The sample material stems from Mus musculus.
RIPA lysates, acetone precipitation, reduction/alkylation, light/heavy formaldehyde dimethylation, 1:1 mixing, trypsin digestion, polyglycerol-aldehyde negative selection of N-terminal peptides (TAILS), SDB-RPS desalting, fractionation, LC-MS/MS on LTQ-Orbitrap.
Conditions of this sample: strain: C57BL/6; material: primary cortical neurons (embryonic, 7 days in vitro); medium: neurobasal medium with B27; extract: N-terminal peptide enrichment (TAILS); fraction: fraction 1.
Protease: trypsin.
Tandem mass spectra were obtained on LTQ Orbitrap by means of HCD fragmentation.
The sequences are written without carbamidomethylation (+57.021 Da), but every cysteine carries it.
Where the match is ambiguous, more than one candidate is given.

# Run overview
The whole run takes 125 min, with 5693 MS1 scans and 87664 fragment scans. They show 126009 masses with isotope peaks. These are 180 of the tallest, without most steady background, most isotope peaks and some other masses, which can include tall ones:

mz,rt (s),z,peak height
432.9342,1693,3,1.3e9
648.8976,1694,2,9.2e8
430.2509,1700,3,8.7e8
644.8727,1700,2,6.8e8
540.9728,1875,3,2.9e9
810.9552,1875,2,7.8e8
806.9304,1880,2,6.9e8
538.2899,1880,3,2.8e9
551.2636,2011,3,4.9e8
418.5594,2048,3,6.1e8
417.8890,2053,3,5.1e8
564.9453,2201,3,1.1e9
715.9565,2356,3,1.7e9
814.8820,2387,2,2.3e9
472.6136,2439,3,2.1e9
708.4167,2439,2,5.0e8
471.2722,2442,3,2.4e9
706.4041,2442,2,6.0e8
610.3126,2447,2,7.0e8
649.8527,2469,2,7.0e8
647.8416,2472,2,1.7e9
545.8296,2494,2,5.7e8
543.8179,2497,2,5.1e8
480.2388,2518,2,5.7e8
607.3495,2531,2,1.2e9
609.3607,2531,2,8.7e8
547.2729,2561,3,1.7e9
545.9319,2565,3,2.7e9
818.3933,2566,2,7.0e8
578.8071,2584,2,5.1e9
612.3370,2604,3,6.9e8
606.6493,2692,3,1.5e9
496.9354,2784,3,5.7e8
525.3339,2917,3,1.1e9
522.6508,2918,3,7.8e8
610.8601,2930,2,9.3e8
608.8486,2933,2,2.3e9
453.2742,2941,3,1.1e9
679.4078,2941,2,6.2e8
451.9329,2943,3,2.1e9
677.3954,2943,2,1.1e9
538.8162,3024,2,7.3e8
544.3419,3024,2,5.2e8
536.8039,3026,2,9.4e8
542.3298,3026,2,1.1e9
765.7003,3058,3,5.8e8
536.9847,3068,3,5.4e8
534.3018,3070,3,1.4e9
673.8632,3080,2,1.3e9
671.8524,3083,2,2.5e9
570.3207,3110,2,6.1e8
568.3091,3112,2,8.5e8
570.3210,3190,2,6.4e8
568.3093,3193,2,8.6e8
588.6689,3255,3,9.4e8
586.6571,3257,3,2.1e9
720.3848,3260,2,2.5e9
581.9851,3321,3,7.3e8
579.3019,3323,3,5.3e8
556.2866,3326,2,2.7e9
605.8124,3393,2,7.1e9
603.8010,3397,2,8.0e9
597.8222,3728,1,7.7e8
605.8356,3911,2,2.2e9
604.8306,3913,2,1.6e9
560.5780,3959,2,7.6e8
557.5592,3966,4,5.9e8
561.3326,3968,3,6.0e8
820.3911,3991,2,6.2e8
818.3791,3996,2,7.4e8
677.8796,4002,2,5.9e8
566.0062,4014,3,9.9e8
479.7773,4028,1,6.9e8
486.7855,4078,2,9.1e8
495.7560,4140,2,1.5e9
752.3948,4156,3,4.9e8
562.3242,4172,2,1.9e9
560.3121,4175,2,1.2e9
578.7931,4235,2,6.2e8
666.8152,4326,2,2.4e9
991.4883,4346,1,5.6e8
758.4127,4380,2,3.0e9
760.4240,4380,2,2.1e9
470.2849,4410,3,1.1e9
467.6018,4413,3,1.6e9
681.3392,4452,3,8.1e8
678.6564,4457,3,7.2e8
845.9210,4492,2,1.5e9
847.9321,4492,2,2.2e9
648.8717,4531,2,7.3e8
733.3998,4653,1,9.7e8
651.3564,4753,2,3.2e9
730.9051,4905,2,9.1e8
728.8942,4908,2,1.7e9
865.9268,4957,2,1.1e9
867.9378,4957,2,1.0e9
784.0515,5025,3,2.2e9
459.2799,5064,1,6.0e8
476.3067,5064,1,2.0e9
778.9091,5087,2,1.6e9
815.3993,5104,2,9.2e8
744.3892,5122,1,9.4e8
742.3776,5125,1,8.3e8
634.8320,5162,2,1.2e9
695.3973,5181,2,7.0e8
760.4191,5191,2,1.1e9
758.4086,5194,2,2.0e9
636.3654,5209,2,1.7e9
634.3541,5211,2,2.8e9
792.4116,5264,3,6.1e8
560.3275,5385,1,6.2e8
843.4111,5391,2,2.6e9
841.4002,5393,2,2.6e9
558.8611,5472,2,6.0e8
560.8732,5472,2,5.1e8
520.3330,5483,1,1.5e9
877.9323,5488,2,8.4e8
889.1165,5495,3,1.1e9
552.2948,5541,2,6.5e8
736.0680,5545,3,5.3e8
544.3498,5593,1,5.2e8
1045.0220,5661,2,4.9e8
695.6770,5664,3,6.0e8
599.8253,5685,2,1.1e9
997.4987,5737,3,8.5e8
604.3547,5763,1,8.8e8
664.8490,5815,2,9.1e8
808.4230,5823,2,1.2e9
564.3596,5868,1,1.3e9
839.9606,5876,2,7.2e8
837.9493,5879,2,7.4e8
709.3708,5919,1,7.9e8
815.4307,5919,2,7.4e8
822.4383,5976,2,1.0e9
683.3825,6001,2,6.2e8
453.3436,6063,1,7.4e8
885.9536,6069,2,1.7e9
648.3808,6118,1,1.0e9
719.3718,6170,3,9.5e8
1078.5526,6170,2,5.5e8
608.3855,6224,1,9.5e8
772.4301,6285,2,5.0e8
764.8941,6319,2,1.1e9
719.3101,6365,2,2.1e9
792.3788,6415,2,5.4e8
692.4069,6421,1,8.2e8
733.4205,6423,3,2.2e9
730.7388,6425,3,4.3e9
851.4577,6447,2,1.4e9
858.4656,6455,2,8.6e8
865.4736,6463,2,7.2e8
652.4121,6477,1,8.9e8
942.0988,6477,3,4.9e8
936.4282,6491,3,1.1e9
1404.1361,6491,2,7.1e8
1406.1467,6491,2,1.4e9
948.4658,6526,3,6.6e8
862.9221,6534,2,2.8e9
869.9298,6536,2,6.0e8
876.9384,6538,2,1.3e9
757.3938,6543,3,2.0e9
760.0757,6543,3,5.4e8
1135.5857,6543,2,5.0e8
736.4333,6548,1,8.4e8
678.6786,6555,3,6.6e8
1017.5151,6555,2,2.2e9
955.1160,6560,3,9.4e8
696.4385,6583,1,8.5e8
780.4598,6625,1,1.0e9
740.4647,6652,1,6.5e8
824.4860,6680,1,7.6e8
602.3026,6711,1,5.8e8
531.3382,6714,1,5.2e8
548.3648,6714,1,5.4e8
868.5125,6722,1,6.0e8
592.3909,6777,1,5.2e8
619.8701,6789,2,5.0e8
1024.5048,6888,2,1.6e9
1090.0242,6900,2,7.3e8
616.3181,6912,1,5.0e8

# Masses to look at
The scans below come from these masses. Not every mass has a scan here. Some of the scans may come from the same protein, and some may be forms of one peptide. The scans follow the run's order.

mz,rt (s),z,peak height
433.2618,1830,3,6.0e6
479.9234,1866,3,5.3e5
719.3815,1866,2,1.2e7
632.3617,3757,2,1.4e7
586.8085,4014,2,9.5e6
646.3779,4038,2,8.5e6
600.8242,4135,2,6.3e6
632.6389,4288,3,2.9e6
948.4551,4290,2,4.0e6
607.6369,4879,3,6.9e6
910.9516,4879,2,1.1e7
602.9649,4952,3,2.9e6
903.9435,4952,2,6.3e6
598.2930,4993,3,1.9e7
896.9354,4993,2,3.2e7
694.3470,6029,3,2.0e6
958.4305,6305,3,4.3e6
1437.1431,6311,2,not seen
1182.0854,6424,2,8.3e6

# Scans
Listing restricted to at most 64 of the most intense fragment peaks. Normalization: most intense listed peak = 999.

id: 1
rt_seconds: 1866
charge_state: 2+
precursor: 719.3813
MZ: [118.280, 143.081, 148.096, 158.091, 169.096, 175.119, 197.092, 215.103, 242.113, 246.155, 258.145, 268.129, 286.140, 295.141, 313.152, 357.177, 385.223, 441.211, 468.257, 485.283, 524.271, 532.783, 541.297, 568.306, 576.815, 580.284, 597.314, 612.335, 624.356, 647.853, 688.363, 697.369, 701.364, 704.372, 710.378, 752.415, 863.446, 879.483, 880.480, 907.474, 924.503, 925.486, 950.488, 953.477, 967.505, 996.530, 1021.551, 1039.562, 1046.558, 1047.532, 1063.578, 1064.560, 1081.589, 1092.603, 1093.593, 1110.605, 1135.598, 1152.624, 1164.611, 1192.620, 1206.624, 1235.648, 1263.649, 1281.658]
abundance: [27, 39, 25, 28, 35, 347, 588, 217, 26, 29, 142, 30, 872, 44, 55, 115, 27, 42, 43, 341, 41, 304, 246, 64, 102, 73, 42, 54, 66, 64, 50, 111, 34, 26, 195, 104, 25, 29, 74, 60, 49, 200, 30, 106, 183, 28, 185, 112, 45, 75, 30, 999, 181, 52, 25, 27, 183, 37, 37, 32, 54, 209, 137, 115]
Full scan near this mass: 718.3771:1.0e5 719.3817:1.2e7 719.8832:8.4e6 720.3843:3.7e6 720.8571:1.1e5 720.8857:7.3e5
Peak annotations: y1 +R at 175.119, y2 +A at 246.155, y5 +PAA at 485.283, y7²⁺ +QR at 385.223, y10 +PSQ at 1081.589, y10²⁺ at 541.297, y11 +A at 1152.624, y11²⁺ at 576.815, y12²⁺ +A at 612.335, y13²⁺ +A at 647.853, b2 +[Acetyl]-TA at 215.103, b3 +A at 286.140, b4 +A at 357.177, b9 at 953.477, b13 at 1263.649, y1-NH3 at 158.091, y5-NH3 at 468.257, y6-NH3 at 624.356, y7-NH3 at 752.415, y8-NH3 at 880.480, y9-NH3 at 967.505, y10-H2O at 1063.578, y10-NH3 at 1064.560, y10-NH3²⁺ at 532.783, y11-NH3 at 1135.598, y11-NH3²⁺ at 568.306, y12-NH3 at 1206.624, b2-H2O at 197.092, b3-H2O at 268.129, a3 at 258.145, a9 at 925.486, a13 at 1235.648, precursor-H2O²⁺ at 710.378, int AA at 143.081, int AP at 169.096, int PSQ-H2O at 295.141, int PSQ at 313.152, int PSQQ at 441.211, int PSQQR at 597.314
Candidate peptides:
1. [Acetyl]-TAAAPSQQRPAAAR (0.99)
From: Replication factor C subunit 5 (Rfc5, Q9D0F6)

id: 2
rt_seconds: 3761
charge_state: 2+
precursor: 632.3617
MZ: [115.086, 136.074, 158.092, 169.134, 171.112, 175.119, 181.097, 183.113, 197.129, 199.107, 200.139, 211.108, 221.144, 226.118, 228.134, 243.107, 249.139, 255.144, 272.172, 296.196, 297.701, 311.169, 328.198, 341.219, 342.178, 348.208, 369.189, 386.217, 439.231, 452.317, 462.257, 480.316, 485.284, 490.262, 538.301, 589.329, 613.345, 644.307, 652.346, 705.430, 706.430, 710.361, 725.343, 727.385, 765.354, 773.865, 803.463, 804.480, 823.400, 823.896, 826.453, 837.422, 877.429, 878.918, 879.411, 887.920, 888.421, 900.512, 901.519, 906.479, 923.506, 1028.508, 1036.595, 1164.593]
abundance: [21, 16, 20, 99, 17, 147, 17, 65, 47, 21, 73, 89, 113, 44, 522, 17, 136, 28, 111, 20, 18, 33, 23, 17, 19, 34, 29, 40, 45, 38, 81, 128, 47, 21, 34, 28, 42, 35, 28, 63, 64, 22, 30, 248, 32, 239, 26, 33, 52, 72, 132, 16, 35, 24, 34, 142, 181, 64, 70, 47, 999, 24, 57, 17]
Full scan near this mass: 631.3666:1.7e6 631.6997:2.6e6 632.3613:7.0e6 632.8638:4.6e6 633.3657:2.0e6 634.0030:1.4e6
Peak annotations: y1 +R at 175.119, y2 +P at 272.172, y3 +N at 386.217, y4 +V at 485.284, y5 +Q at 613.345, y6 +N at 727.385, y7 +V at 826.453, y8 +P at 923.506, y8²⁺ at 462.257, y9 +I at 1036.595, b2 +LN at 228.134, b3 +I at 341.219, y1-NH3 at 158.092, y2-NH3 at 255.144, y3-NH3 at 369.189, y6-NH3 at 710.361, y8-NH3 at 906.479, b2-NH3 at 211.108, a2 at 200.139, int PV-CO at 169.134, int PV at 197.129, int NQ at 243.107, int PVN at 311.169, int VNQ at 342.178, int PVNQ at 439.231, int PVNQV at 538.301, int PVNQVN at 652.346
Candidate peptides:
1. LNIPVNQVNPR (0.99)
From: Sodium/potassium-transporting ATPase subunit alpha-1 (Atp1a1, Q8VDN2)

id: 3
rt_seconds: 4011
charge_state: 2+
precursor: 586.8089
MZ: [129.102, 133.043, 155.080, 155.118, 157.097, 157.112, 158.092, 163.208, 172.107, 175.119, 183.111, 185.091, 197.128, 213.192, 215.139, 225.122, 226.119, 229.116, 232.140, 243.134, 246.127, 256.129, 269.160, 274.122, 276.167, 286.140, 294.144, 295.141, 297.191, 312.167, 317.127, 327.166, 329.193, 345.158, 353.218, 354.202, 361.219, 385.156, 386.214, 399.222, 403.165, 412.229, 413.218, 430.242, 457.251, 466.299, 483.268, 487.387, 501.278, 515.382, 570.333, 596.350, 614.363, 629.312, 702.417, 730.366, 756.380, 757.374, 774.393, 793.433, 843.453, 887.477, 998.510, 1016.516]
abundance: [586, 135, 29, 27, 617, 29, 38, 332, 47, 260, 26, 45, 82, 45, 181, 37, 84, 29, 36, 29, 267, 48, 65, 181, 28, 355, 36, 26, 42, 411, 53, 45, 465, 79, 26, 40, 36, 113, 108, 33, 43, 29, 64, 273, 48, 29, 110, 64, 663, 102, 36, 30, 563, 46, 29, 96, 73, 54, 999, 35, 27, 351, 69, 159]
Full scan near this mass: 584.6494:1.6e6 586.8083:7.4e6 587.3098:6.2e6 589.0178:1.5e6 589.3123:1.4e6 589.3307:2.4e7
Peak annotations: y1 +R at 175.119, y2 +G at 232.140, y3 +P at 329.193, y4 +T at 430.242, y5 +A at 501.278, y6 +I at 614.363, y7 +C at 774.393, y8 +I at 887.477, y9 +E at 1016.516, b2 +GV at 157.097, b3 +E at 286.140, b4 +I at 399.222, y1-NH3 at 158.092, y3-NH3 at 312.167, y4-H2O at 412.229, y4-NH3 at 413.218, y5-H2O at 483.268, y6-H2O at 596.350, y7-H2O at 756.380, y7-NH3 at 757.374, a2 at 129.102, int PG at 155.080, int EI-CO at 215.139, int EI-H2O at 225.122, int VE at 229.116, int EI at 243.134, int IC-CO at 246.127, int TPG at 256.129, int IC at 274.122, int ATPG at 327.166, int CIA at 345.158, int EIC-H2O at 385.156, int EIC at 403.165, imm(C(cam)) at 133.043
Candidate peptides:
1. GVEICIATPGR (0.99)
From: Probable ATP-dependent RNA helicase DDX5 (Ddx5, Q61656) (or a close relative)

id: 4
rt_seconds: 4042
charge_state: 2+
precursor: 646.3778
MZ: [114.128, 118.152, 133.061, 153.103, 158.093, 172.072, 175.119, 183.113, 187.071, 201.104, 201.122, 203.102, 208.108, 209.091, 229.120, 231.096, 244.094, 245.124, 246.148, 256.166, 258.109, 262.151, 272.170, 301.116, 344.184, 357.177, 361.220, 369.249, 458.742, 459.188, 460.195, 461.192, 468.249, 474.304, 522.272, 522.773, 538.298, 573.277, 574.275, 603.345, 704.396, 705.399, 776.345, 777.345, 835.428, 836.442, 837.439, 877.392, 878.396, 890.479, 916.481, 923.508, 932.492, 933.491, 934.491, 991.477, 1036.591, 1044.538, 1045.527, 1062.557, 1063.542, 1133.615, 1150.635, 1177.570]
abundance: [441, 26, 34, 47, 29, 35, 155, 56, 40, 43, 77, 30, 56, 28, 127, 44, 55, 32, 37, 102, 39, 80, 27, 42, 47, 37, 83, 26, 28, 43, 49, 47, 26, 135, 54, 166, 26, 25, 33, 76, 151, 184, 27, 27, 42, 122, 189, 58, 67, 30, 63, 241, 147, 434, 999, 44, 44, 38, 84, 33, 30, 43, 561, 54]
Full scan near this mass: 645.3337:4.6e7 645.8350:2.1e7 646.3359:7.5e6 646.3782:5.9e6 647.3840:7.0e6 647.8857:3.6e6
Against scan 2, the neutral mass is about 28.03 Da heavier. Recurring here: that scan's y1, y2, y8 and y9. Shifted by that mass: that scan's b2 to 256.166, b3 to 369.249.
Peak annotations: y1 +R at 175.119, y2 +P at 272.170, y8 at 923.508, y9 +I at 1036.591, y10 +N at 1150.635, b2 +[Dimethyl]-LN at 256.166, b3 +I at 369.249, y1-NH3 at 158.093, y10-NH3 at 1133.615, a1 at 114.128, int PVNQV at 538.298
Candidate peptides:
1. [Dimethyl]-LNIPVNQVNPR (0.90)
From: Sodium/potassium-transporting ATPase subunit alpha-1 (Atp1a1, Q8VDN2)

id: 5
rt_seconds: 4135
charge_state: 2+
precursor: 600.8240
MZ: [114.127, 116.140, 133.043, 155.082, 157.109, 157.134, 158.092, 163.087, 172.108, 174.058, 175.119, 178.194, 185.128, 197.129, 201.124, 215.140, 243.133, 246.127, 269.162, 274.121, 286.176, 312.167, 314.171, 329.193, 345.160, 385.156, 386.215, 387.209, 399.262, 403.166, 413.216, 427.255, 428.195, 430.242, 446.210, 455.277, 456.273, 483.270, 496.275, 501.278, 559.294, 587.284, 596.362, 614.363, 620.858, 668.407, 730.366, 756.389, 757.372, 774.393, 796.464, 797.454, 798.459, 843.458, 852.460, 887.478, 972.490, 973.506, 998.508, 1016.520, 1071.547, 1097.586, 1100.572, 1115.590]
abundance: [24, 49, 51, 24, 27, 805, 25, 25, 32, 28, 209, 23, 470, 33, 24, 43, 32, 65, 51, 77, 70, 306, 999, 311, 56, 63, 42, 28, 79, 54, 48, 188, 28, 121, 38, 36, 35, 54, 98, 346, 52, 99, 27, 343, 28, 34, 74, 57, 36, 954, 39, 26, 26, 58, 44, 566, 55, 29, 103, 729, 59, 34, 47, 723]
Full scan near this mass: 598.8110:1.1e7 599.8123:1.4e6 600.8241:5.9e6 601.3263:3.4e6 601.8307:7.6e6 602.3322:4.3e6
Compared with scan 3, the neutral mass is about 28.03 Da heavier. The peaks in common include that scan's y1, y3, y4, y5, y6, y7, y8 and y9. Moved by the same mass: that scan's b2 to 185.128, b3 to 314.171, b4 to 427.255.
Peak annotations: y1 +R at 175.119, y3 +PG at 329.193, y4 +T at 430.242, y5 +A at 501.278, y6 +I at 614.363, y7 +C at 774.393, y8 +I at 887.478, y9 +E at 1016.520, y10 +V at 1115.590, b2 +[Dimethyl]-GV at 185.128, b3 +E at 314.171, b4 +I at 427.255, b5 +C at 587.284, y1-H2O at 157.109, y1-NH3 at 158.092, y3-NH3 at 312.167, y4-NH3 at 413.216, y5-H2O at 483.270, y7-H2O at 756.389, y7-NH3 at 757.372, y9-H2O at 998.508, y10-H2O at 1097.586, a2 at 157.134, a3 at 286.176, a4 at 399.262, a5 at 559.294, int PG at 155.082, int EI-CO at 215.140, int EI at 243.133, int IC-CO at 246.127, int IC at 274.121, int CIA at 345.160, int EIC-H2O at 385.156, int ICI at 387.209, int EIC at 403.166, int CIAT at 446.210, imm(C(cam)) at 133.043
Candidate peptides:
1. [Dimethyl]-GVEICIATPGR (0.90)
From: Probable ATP-dependent RNA helicase DDX5 (Ddx5, Q61656) (or a close relative)

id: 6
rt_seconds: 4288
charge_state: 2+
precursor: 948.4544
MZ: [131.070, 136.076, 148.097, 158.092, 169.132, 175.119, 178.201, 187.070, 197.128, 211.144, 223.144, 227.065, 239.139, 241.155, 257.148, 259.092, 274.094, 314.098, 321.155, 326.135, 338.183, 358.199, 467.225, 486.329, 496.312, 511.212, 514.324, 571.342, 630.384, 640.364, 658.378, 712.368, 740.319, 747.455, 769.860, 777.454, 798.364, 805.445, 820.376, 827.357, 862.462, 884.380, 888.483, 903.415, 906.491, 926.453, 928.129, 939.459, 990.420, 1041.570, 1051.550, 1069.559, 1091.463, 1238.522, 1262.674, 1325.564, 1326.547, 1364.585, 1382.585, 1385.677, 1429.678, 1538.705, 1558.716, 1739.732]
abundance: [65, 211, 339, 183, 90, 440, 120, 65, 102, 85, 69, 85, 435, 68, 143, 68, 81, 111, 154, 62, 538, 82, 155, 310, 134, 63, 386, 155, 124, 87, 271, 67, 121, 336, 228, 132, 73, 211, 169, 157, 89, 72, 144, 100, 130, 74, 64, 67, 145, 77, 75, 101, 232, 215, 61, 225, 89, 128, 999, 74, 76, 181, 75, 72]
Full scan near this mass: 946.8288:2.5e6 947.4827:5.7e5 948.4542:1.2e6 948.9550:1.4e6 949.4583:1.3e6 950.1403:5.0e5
Peak annotations: y1 +R at 175.119, y2 +Y at 338.183, y3 +E at 467.225, y6 +SGE at 740.319, y7 +S at 827.357, y8 +Y at 990.420, y9 +T at 1091.463, y10 +F at 1238.522, y11 +S at 1325.564, y12 +G at 1382.585, b4 at 514.324, b5 +G at 571.342, b6 +S at 658.378, b7 +F at 805.445, b8 +T at 906.491, b9 +Y at 1069.559, b13 at 1429.678, b14 +E at 1558.716, y1-NH3 at 158.092, y2-NH3 at 321.155, y12-H2O at 1364.585, b2-H2O at 197.128, b4-H2O at 496.312, b6-H2O at 640.364, b8-H2O at 888.483, b9-H2O at 1051.550, a4 at 486.329, a6 at 630.384, a7 at 777.454, precursor-H2O²⁺ at 939.459, int GE at 187.070, int EE at 259.092, imm(Y) at 136.076
Candidate peptides:
1. TLTK[Butyryl]GSFTYSSGEEYR (0.35)
From: MORN repeat-containing protein 4 (Morn4, Q6PGF2), if the peptide is right

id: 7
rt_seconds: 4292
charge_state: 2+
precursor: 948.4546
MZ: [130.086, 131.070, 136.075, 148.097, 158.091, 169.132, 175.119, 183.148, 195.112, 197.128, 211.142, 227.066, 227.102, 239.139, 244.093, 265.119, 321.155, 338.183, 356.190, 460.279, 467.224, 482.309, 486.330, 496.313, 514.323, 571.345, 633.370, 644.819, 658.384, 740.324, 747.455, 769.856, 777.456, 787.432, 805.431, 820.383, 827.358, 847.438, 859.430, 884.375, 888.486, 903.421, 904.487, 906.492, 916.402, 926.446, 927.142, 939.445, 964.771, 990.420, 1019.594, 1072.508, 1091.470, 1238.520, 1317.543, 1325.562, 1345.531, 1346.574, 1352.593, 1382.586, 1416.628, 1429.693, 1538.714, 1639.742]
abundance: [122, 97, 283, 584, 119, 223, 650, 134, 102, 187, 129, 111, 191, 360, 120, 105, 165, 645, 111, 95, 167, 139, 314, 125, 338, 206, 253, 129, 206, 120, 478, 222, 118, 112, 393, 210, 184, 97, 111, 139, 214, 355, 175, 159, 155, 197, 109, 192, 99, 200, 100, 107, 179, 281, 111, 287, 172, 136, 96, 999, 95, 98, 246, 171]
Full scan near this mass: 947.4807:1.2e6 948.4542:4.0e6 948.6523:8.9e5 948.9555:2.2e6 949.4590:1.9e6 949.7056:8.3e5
Peak annotations: y1 +R at 175.119, y2 +Y at 338.183, y3 +E at 467.224, y6 +SGE at 740.324, y7 +S at 827.358, y8 +Y at 990.420, y9 +T at 1091.470, y10 +F at 1238.520, y11 +S at 1325.562, y12 +G at 1382.586, b4 at 514.323, b5 +G at 571.345, b6 +S at 658.384, b7 +F at 805.431, b8 +T at 906.492, b13 at 1429.693, y1-NH3 at 158.091, y2-NH3 at 321.155, b2-H2O at 197.128, b4-H2O at 496.313, b7-H2O at 787.432, b8-H2O at 888.486, a4 at 486.330, a7 at 777.456, precursor-H2O²⁺ at 939.445, int TY at 265.119, imm(Y) at 136.075
Candidate peptides:
1. TLTK[Butyryl]GSFTYSSGEEYR (0.85)
From: MORN repeat-containing protein 4 (Morn4, Q6PGF2)

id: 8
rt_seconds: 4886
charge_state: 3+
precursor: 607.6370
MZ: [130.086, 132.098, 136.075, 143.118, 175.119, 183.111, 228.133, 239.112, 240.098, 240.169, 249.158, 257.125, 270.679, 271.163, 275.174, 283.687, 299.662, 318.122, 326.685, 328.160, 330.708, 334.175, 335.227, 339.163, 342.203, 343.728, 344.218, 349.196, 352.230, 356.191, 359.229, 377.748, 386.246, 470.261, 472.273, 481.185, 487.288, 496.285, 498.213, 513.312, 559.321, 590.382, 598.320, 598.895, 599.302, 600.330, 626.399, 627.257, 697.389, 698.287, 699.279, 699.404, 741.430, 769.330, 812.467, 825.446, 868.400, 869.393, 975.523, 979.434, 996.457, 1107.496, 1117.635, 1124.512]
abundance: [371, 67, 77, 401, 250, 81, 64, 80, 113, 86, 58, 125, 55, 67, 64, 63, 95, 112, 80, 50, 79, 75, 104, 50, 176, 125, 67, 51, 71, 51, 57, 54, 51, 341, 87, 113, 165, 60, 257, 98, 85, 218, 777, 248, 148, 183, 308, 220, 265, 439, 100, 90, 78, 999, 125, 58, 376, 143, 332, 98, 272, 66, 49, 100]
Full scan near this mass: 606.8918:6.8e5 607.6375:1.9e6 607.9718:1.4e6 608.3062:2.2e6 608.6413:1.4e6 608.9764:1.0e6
Peak annotations: y1 +R at 175.119, y3 +YC at 498.213, y4 +E at 627.257, y5 +A at 698.287, y6 +A at 769.330, y7 +V at 868.400, y8 +Q at 996.457, y9 +Q at 1124.512, b2 +[Dimethyl]-EL at 271.163, b3 +A at 342.203, b4 +Q at 470.261, b5 +Q at 598.320, b6 +V at 697.389, b7 +Q at 825.446, y2-NH3 at 318.122, y3-NH3 at 481.185, y8-NH3 at 979.434, y9-NH3 at 1107.496, a1 at 130.086, int QV at 228.133, int QQ at 257.125, int AQQ at 328.160, int QQV at 356.191, imm(Y) at 136.075
Candidate peptides:
1. [Dimethyl]-ELAQQVQQVAAEYCR (0.90)
From: Probable ATP-dependent RNA helicase DDX5 (Ddx5, Q61656)

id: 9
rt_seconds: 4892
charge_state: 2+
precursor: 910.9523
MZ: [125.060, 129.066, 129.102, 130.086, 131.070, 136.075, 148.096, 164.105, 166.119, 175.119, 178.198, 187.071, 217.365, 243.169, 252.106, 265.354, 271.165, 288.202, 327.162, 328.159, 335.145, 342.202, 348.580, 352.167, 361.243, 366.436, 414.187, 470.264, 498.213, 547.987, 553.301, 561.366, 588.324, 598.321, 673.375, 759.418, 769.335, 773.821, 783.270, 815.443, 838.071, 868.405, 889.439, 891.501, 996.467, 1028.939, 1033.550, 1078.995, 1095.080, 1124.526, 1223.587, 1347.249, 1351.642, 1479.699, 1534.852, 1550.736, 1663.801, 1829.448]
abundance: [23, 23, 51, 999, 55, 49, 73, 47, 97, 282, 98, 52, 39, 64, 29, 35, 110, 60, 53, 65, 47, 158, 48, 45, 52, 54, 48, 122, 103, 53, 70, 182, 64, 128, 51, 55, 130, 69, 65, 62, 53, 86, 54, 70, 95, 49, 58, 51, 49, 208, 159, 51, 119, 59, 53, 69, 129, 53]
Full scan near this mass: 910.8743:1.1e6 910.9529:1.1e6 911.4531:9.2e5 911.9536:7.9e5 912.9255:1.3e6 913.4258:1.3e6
Same neutral mass as scan 8, at another charge and at about the same time. Shared peaks include scan 8's b4, b5, y1, y3, y6, y7, y8 and y9.
Peak annotations: y1 +R at 175.119, y2 +C at 335.145, y3 +Y at 498.213, y6 +AAE at 769.335, y7 +V at 868.405, y8 +Q at 996.467, y9 +Q at 1124.526, y10 +V at 1223.587, y11 +Q at 1351.642, y12 +Q at 1479.699, y13 +A at 1550.736, y14 +L at 1663.801, b2 +[Dimethyl]-EL at 271.165, b3 +A at 342.202, b4 +Q at 470.264, b5 +Q at 598.321, a1 at 130.086, a2 at 243.169, int AQQ at 328.159, imm(Y) at 136.075
Candidate peptides:
1. [Dimethyl]-ELAQQVQQVAAEYCR (0.90)
From: Probable ATP-dependent RNA helicase DDX5 (Ddx5, Q61656)

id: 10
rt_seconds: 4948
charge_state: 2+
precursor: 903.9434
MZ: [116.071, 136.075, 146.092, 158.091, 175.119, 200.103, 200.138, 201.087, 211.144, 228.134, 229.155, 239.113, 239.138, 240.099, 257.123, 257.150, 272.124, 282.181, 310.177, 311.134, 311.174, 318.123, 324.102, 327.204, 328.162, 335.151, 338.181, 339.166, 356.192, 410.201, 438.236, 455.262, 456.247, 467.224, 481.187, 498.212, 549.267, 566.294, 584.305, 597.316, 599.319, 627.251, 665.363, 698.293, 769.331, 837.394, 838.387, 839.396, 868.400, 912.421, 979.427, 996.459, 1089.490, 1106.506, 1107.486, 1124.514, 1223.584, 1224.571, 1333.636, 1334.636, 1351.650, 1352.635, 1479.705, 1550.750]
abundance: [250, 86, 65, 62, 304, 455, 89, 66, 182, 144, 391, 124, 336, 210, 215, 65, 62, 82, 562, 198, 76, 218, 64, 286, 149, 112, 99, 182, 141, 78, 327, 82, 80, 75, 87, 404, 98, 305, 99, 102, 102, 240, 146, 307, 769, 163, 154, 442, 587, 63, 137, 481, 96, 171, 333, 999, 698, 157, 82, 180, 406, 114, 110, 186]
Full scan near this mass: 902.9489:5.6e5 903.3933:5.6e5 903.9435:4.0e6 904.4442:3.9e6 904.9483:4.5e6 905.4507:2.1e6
Against scan 8, this peptide measures about 14.02 Da lighter. Recurring here: that scan's y1, y3, y4, y5, y6, y7, y8 and y9. Shifted by that mass: scan 8's b2 to 257.150, b4 to 456.247, b5 to 584.305.
Peak annotations: y1 +R at 175.119, y2 +C at 335.151, y3 +Y at 498.212, y4 +E at 627.251, y5 +A at 698.293, y6 +A at 769.331, y7 +V at 868.400, y8 +Q at 996.459, y9 +Q at 1124.514, y10 +V at 1223.584, y11 +Q at 1351.650, y12 +Q at 1479.705, y13 +A at 1550.750, b2 +E[Methyl]L at 257.150, b4 +AQ at 456.247, b5 +Q at 584.305, y1-NH3 at 158.091, y2-NH3 at 318.123, y3-NH3 at 481.187, y8-NH3 at 979.427, y9-H2O at 1106.506, y9-NH3 at 1107.486, y11-H2O at 1333.636, b2-H2O at 239.138, b3-H2O at 310.177, b4-H2O at 438.236, b5-H2O at 566.294, b6-H2O at 665.363, a1 at 116.071, a2 at 229.155, int AQ at 200.103, int QV-CO at 200.138, int AE at 201.087, int QV at 228.134, int QQ at 257.123, int AAE at 272.124, int YC at 324.102, int AQQ at 328.162, int QQV at 356.192, int VQQV at 455.262, imm(Y) at 136.075
Candidate peptides:
1. E[Methyl]LAQQVQQVAAEYCR (0.90)
From: Probable ATP-dependent RNA helicase DDX5 (Ddx5, Q61656)

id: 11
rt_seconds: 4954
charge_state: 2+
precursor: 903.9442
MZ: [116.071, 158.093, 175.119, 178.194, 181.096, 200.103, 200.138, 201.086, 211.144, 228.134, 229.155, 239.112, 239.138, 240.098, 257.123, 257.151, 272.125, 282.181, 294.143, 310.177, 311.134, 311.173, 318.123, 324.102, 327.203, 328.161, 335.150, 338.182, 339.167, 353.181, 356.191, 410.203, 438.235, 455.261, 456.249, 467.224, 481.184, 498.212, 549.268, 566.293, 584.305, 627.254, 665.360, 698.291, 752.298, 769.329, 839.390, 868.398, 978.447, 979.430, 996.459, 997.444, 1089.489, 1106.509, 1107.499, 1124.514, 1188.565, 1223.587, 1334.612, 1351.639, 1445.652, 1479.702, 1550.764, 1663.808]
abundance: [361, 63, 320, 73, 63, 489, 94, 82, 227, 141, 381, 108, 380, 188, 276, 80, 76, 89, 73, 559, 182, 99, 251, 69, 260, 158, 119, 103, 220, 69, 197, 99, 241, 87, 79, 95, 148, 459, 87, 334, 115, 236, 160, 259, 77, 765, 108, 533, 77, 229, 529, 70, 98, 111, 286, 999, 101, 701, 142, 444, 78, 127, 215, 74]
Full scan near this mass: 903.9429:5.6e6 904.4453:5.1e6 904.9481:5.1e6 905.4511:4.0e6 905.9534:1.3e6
The same precursor as scan 10 and at about the same time. Recurring here: scan 10's y5, y6, y7, y8, y9, y10, y11 and y12.
Peak annotations: y1 +R at 175.119, y2 +C at 335.150, y3 +Y at 498.212, y4 +E at 627.254, y5 +A at 698.291, y6 +A at 769.329, y7 +V at 868.398, y8 +Q at 996.459, y9 +Q at 1124.514, y10 +V at 1223.587, y11 +Q at 1351.639, y12 +Q at 1479.702, y14 +LA at 1663.808, b2 +E[Methyl]L at 257.151, b4 +AQ at 456.249, b5 +Q at 584.305, y1-NH3 at 158.093, y2-NH3 at 318.123, y3-NH3 at 481.184, y6-NH3 at 752.298, y8-H2O at 978.447, y8-NH3 at 979.430, y9-H2O at 1106.509, y9-NH3 at 1107.499, y11-NH3 at 1334.612, b2-H2O at 239.138, b3-H2O at 310.177, b4-H2O at 438.235, b5-H2O at 566.293, b6-H2O at 665.360, a1 at 116.071, a2 at 229.155, int AQ at 200.103, int QV-CO at 200.138, int AE at 201.086, int QV at 228.134, int QQ at 257.123, int AAE at 272.125, int YC at 324.102, int AQQ at 328.161, int QQV at 356.191, int VQQV at 455.261
Candidate peptides:
1. E[Methyl]LAQQVQQVAAEYCR (0.90)
From: Probable ATP-dependent RNA helicase DDX5 (Ddx5, Q61656)

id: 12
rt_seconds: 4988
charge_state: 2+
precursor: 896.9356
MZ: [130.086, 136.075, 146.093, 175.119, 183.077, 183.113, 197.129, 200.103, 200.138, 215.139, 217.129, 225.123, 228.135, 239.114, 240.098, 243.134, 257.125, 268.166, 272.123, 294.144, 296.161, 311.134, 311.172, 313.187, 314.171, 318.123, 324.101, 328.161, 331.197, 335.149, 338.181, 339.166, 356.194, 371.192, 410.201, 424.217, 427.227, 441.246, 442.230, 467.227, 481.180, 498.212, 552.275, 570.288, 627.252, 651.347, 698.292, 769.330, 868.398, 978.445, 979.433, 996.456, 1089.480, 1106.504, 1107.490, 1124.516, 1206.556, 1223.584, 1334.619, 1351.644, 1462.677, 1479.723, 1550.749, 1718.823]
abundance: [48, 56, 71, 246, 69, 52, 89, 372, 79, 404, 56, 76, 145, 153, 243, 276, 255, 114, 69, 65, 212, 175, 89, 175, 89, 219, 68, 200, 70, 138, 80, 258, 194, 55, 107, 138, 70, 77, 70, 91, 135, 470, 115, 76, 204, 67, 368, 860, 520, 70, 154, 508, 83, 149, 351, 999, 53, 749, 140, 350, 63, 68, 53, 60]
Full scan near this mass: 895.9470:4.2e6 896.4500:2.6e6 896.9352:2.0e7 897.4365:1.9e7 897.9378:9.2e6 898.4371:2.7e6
Relative to scan 10, the neutral mass is about 14.02 Da lighter. Shared peaks include that scan's y5, y6, y7, y8, y9, y10, y11 and y13. Moved by the same mass: that scan's b2 to 243.134, b4 to 442.230, b5 to 570.288.
Peak annotations: y1 +R at 175.119, y2 +C at 335.149, y3 +Y at 498.212, y4 +E at 627.252, y5 +A at 698.292, y6 +A at 769.330, y7 +V at 868.398, y8 +Q at 996.456, y9 +Q at 1124.516, y10 +V at 1223.584, y11 +Q at 1351.644, y13 +AQ at 1550.749, b2 +EL at 243.134, b3 +A at 314.171, b4 +Q at 442.230, b5 +Q at 570.288, y2-NH3 at 318.123, y8-H2O at 978.445, y8-NH3 at 979.433, y9-H2O at 1106.504, y9-NH3 at 1107.490, y10-NH3 at 1206.556, y11-NH3 at 1334.619, y12-NH3 at 1462.677, b2-H2O at 225.123, b3-H2O at 296.161, b4-H2O at 424.217, b5-H2O at 552.275, b6-H2O at 651.347, a2 at 215.139, int AQ at 200.103, int QV-CO at 200.138, int QV at 228.135, int QQ at 257.125, int AAE at 272.123, int LAQ at 313.187, int YC at 324.101, int AQQ at 328.161, int QQV at 356.194, int VAAE at 371.192, int AQQV at 427.227, int LAQQ at 441.246, imm(Y) at 136.075
Candidate peptides:
1. ELAQQVQQVAAEYCR (0.99)
From: Probable ATP-dependent RNA helicase DDX5 (Ddx5, Q61656)

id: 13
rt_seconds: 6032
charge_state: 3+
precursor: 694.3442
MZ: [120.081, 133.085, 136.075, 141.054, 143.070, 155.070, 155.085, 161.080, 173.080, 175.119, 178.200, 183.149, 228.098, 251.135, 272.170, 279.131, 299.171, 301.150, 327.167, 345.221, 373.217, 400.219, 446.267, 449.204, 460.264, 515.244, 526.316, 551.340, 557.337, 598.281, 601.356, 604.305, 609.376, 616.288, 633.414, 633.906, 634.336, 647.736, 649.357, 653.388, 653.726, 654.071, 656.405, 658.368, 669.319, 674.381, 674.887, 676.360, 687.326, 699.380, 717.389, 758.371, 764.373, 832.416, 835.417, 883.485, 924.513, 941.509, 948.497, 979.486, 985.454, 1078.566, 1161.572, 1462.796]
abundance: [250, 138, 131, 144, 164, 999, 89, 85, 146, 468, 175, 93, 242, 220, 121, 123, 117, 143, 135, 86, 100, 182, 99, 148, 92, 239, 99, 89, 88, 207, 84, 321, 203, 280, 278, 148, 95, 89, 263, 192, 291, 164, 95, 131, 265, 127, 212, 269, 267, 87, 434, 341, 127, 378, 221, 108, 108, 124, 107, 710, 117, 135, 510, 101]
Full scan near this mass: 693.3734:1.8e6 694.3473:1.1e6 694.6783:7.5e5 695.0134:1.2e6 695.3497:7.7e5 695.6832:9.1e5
Peak annotations: y1 +R at 175.119, y5 at 604.305, y6 +I at 717.389, y7 +D at 832.416, y8 +F at 979.486, y9 +V at 1078.566, b4 at 301.150, b5 +V at 400.219, b6 +D at 515.244, b7 +T at 616.288, b8 +A at 687.326, b9 +A at 758.371, y6-H2O at 699.380, b7-H2O at 598.281, b8-H2O at 669.319, b12-H2O at 985.454, int SVFD at 449.204, imm(F) at 120.081
Candidate peptides:
1. [Dimethyl]-GTGGVDTAATGSVFDISNLDR (0.90)
From: Creatine kinase U-type, mitochondrial (Ckmt1, P30275)

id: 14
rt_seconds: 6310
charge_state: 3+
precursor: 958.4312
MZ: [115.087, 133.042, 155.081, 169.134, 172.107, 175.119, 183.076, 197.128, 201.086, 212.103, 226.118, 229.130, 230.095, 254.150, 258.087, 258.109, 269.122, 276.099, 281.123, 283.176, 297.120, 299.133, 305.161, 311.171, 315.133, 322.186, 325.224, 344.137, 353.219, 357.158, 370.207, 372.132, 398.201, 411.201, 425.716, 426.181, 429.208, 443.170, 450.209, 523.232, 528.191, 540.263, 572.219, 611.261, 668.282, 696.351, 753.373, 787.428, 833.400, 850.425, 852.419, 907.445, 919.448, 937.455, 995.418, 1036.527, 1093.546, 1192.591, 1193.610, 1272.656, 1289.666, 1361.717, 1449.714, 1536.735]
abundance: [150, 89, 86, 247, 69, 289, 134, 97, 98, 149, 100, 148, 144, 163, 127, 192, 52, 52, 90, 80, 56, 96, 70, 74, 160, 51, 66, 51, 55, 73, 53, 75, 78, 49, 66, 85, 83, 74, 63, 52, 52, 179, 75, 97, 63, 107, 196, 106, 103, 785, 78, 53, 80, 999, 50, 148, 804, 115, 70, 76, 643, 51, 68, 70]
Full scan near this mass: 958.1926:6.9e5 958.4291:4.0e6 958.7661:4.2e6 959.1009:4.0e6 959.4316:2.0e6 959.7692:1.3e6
Peak annotations: y1 +R at 175.119, y2 +F at 322.186, y4 +SM at 540.263, y6 +GV at 696.351, y7 +G at 753.373, y8 +P at 850.425, y8²⁺ at 425.716, y9 +S at 937.455, y10 +V at 1036.527, y11 +G at 1093.546, y13 +PV at 1289.666, y14 +C at 1449.714, y15 +S at 1536.735, b2 +[Acetyl]-SA at 201.086, b3 +G at 258.109, b4 +G at 315.133, b6 +PC at 572.219, y2-NH3 at 305.161, y4-NH3 at 523.232, y8-NH3 at 833.400, y9-H2O at 919.448, y13-NH3 at 1272.656, b2-H2O at 183.076, b4-H2O at 297.120, int GP at 155.081, int PV-CO at 169.134, int PV at 197.128, int GGP at 212.103, int PAG at 226.118, int PVG at 254.150, int PGGS at 299.133, int PGGV at 311.171, int PVGV at 353.219, int CPV at 357.158, int GGPC at 372.132, int PGGVS at 398.201, int PAGAGG at 411.201, int PCPA at 426.181, imm(C(cam)) at 133.042
Candidate peptides:
1. [Acetyl]-SAGGPCPAGAGGGPGGSSCPVGVSPGGVSMFR (0.99)
From: Golgi-associated PDZ and coiled-coil motif-containing protein (Gopc, Q8BH60)

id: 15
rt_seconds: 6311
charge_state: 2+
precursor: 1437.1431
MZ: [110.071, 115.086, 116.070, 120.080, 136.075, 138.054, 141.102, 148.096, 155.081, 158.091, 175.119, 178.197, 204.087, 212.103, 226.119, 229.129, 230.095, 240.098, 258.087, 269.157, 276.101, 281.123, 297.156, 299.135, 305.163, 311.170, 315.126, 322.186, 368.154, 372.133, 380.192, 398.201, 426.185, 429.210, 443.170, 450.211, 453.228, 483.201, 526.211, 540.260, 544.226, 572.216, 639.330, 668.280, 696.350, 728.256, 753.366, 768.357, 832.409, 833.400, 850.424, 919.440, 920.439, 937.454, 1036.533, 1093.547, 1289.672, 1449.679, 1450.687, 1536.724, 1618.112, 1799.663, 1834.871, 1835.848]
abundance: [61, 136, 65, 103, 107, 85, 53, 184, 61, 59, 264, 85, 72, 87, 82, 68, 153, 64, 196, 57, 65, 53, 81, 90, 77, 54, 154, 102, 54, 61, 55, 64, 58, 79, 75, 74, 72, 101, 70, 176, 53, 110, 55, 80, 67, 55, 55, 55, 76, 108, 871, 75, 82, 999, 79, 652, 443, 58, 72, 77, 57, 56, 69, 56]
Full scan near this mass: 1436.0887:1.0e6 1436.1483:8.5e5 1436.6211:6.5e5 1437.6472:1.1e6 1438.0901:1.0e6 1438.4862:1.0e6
The same neutral mass as scan 14, in a different charge state and at about the same time. The peaks in common include scan 14's y6, y7, y8, y9, y10, y11, y13 and y15.
Peak annotations: y1 +R at 175.119, y2 +F at 322.186, y3 +M at 453.228, y4 +S at 540.260, y5 +V at 639.330, y6 +G at 696.350, y7 +G at 753.366, y8 +P at 850.424, y9 +S at 937.454, y10 +V at 1036.533, y11 +G at 1093.547, y13 +PV at 1289.672, y14 +C at 1449.679, y15 +S at 1536.724, y19 at 1834.871, b4 at 315.126, b6 +PC at 572.216, y1-NH3 at 158.091, y2-NH3 at 305.163, y8-H2O at 832.409, y8-NH3 at 833.400, y9-H2O at 919.440, y9-NH3 at 920.439, b3-H2O at 240.098, int GP at 155.081, int GGP at 212.103, int PAG at 226.119, int PAGA at 297.156, int PGGS at 299.135, int PGGV at 311.170, int GGPC at 372.133, int PGGVS at 398.201, int PCPAG at 483.201, imm(F) at 120.080, y14 13C at 1450.687
Candidate peptides:
1. [Acetyl]-SAGGPCPAGAGGGPGGSSCPVGVSPGGVSMFR (0.99)
From: Golgi-associated PDZ and coiled-coil motif-containing protein (Gopc, Q8BH60)

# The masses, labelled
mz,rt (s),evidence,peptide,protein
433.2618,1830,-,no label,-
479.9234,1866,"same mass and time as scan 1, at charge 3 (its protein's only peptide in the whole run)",[Acetyl]-TAAAPSQQRPAAAR,Rfc5 (rests on one peptide)
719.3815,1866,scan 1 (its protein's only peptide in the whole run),[Acetyl]-TAAAPSQQRPAAAR,Rfc5 (rests on one peptide)
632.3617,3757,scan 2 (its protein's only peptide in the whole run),LNIPVNQVNPR,Atp1a1 (rests on one peptide)
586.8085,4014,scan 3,GVEICIATPGR,Ddx5 (or a close relative)
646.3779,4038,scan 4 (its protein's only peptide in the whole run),[Dimethyl]-LNIPVNQVNPR,Atp1a1 (rests on one peptide)
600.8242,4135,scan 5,[Dimethyl]-GVEICIATPGR,Ddx5 (or a close relative)
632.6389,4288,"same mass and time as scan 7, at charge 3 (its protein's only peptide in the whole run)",TLTK[Butyryl]GSFTYSSGEEYR,Morn4 (rests on one peptide)
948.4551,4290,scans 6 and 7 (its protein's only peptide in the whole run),TLTK[Butyryl]GSFTYSSGEEYR,Morn4 (rests on one peptide)
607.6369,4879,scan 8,[Dimethyl]-ELAQQVQQVAAEYCR,Ddx5
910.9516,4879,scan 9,[Dimethyl]-ELAQQVQQVAAEYCR,Ddx5
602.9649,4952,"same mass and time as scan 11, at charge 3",E[Methyl]LAQQVQQVAAEYCR,Ddx5
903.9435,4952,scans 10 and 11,E[Methyl]LAQQVQQVAAEYCR,Ddx5
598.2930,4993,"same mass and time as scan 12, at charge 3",ELAQQVQQVAAEYCR,Ddx5
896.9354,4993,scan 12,ELAQQVQQVAAEYCR,Ddx5
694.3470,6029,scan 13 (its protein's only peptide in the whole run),[Dimethyl]-GTGGVDTAATGSVFDISNLDR,Ckmt1 (rests on one peptide)
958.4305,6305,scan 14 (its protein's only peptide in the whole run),[Acetyl]-SAGGPCPAGAGGGPGGSSCPVGVSPGGVSMFR,Gopc (rests on one peptide)
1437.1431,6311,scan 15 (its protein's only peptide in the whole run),[Acetyl]-SAGGPCPAGAGGGPGGSSCPVGVSPGGVSMFR,Gopc (rests on one peptide)
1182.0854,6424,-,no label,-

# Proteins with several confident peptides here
- Scans 3, 5, 8, 9, 10, 11 and 12: 2 peptides of Probable ATP-dependent RNA helicase DDX5 (Ddx5, Q61656). These scans cover residues 178-192 and 217-227 of its 614 residues. 1 of the peptides could also come from a close relative.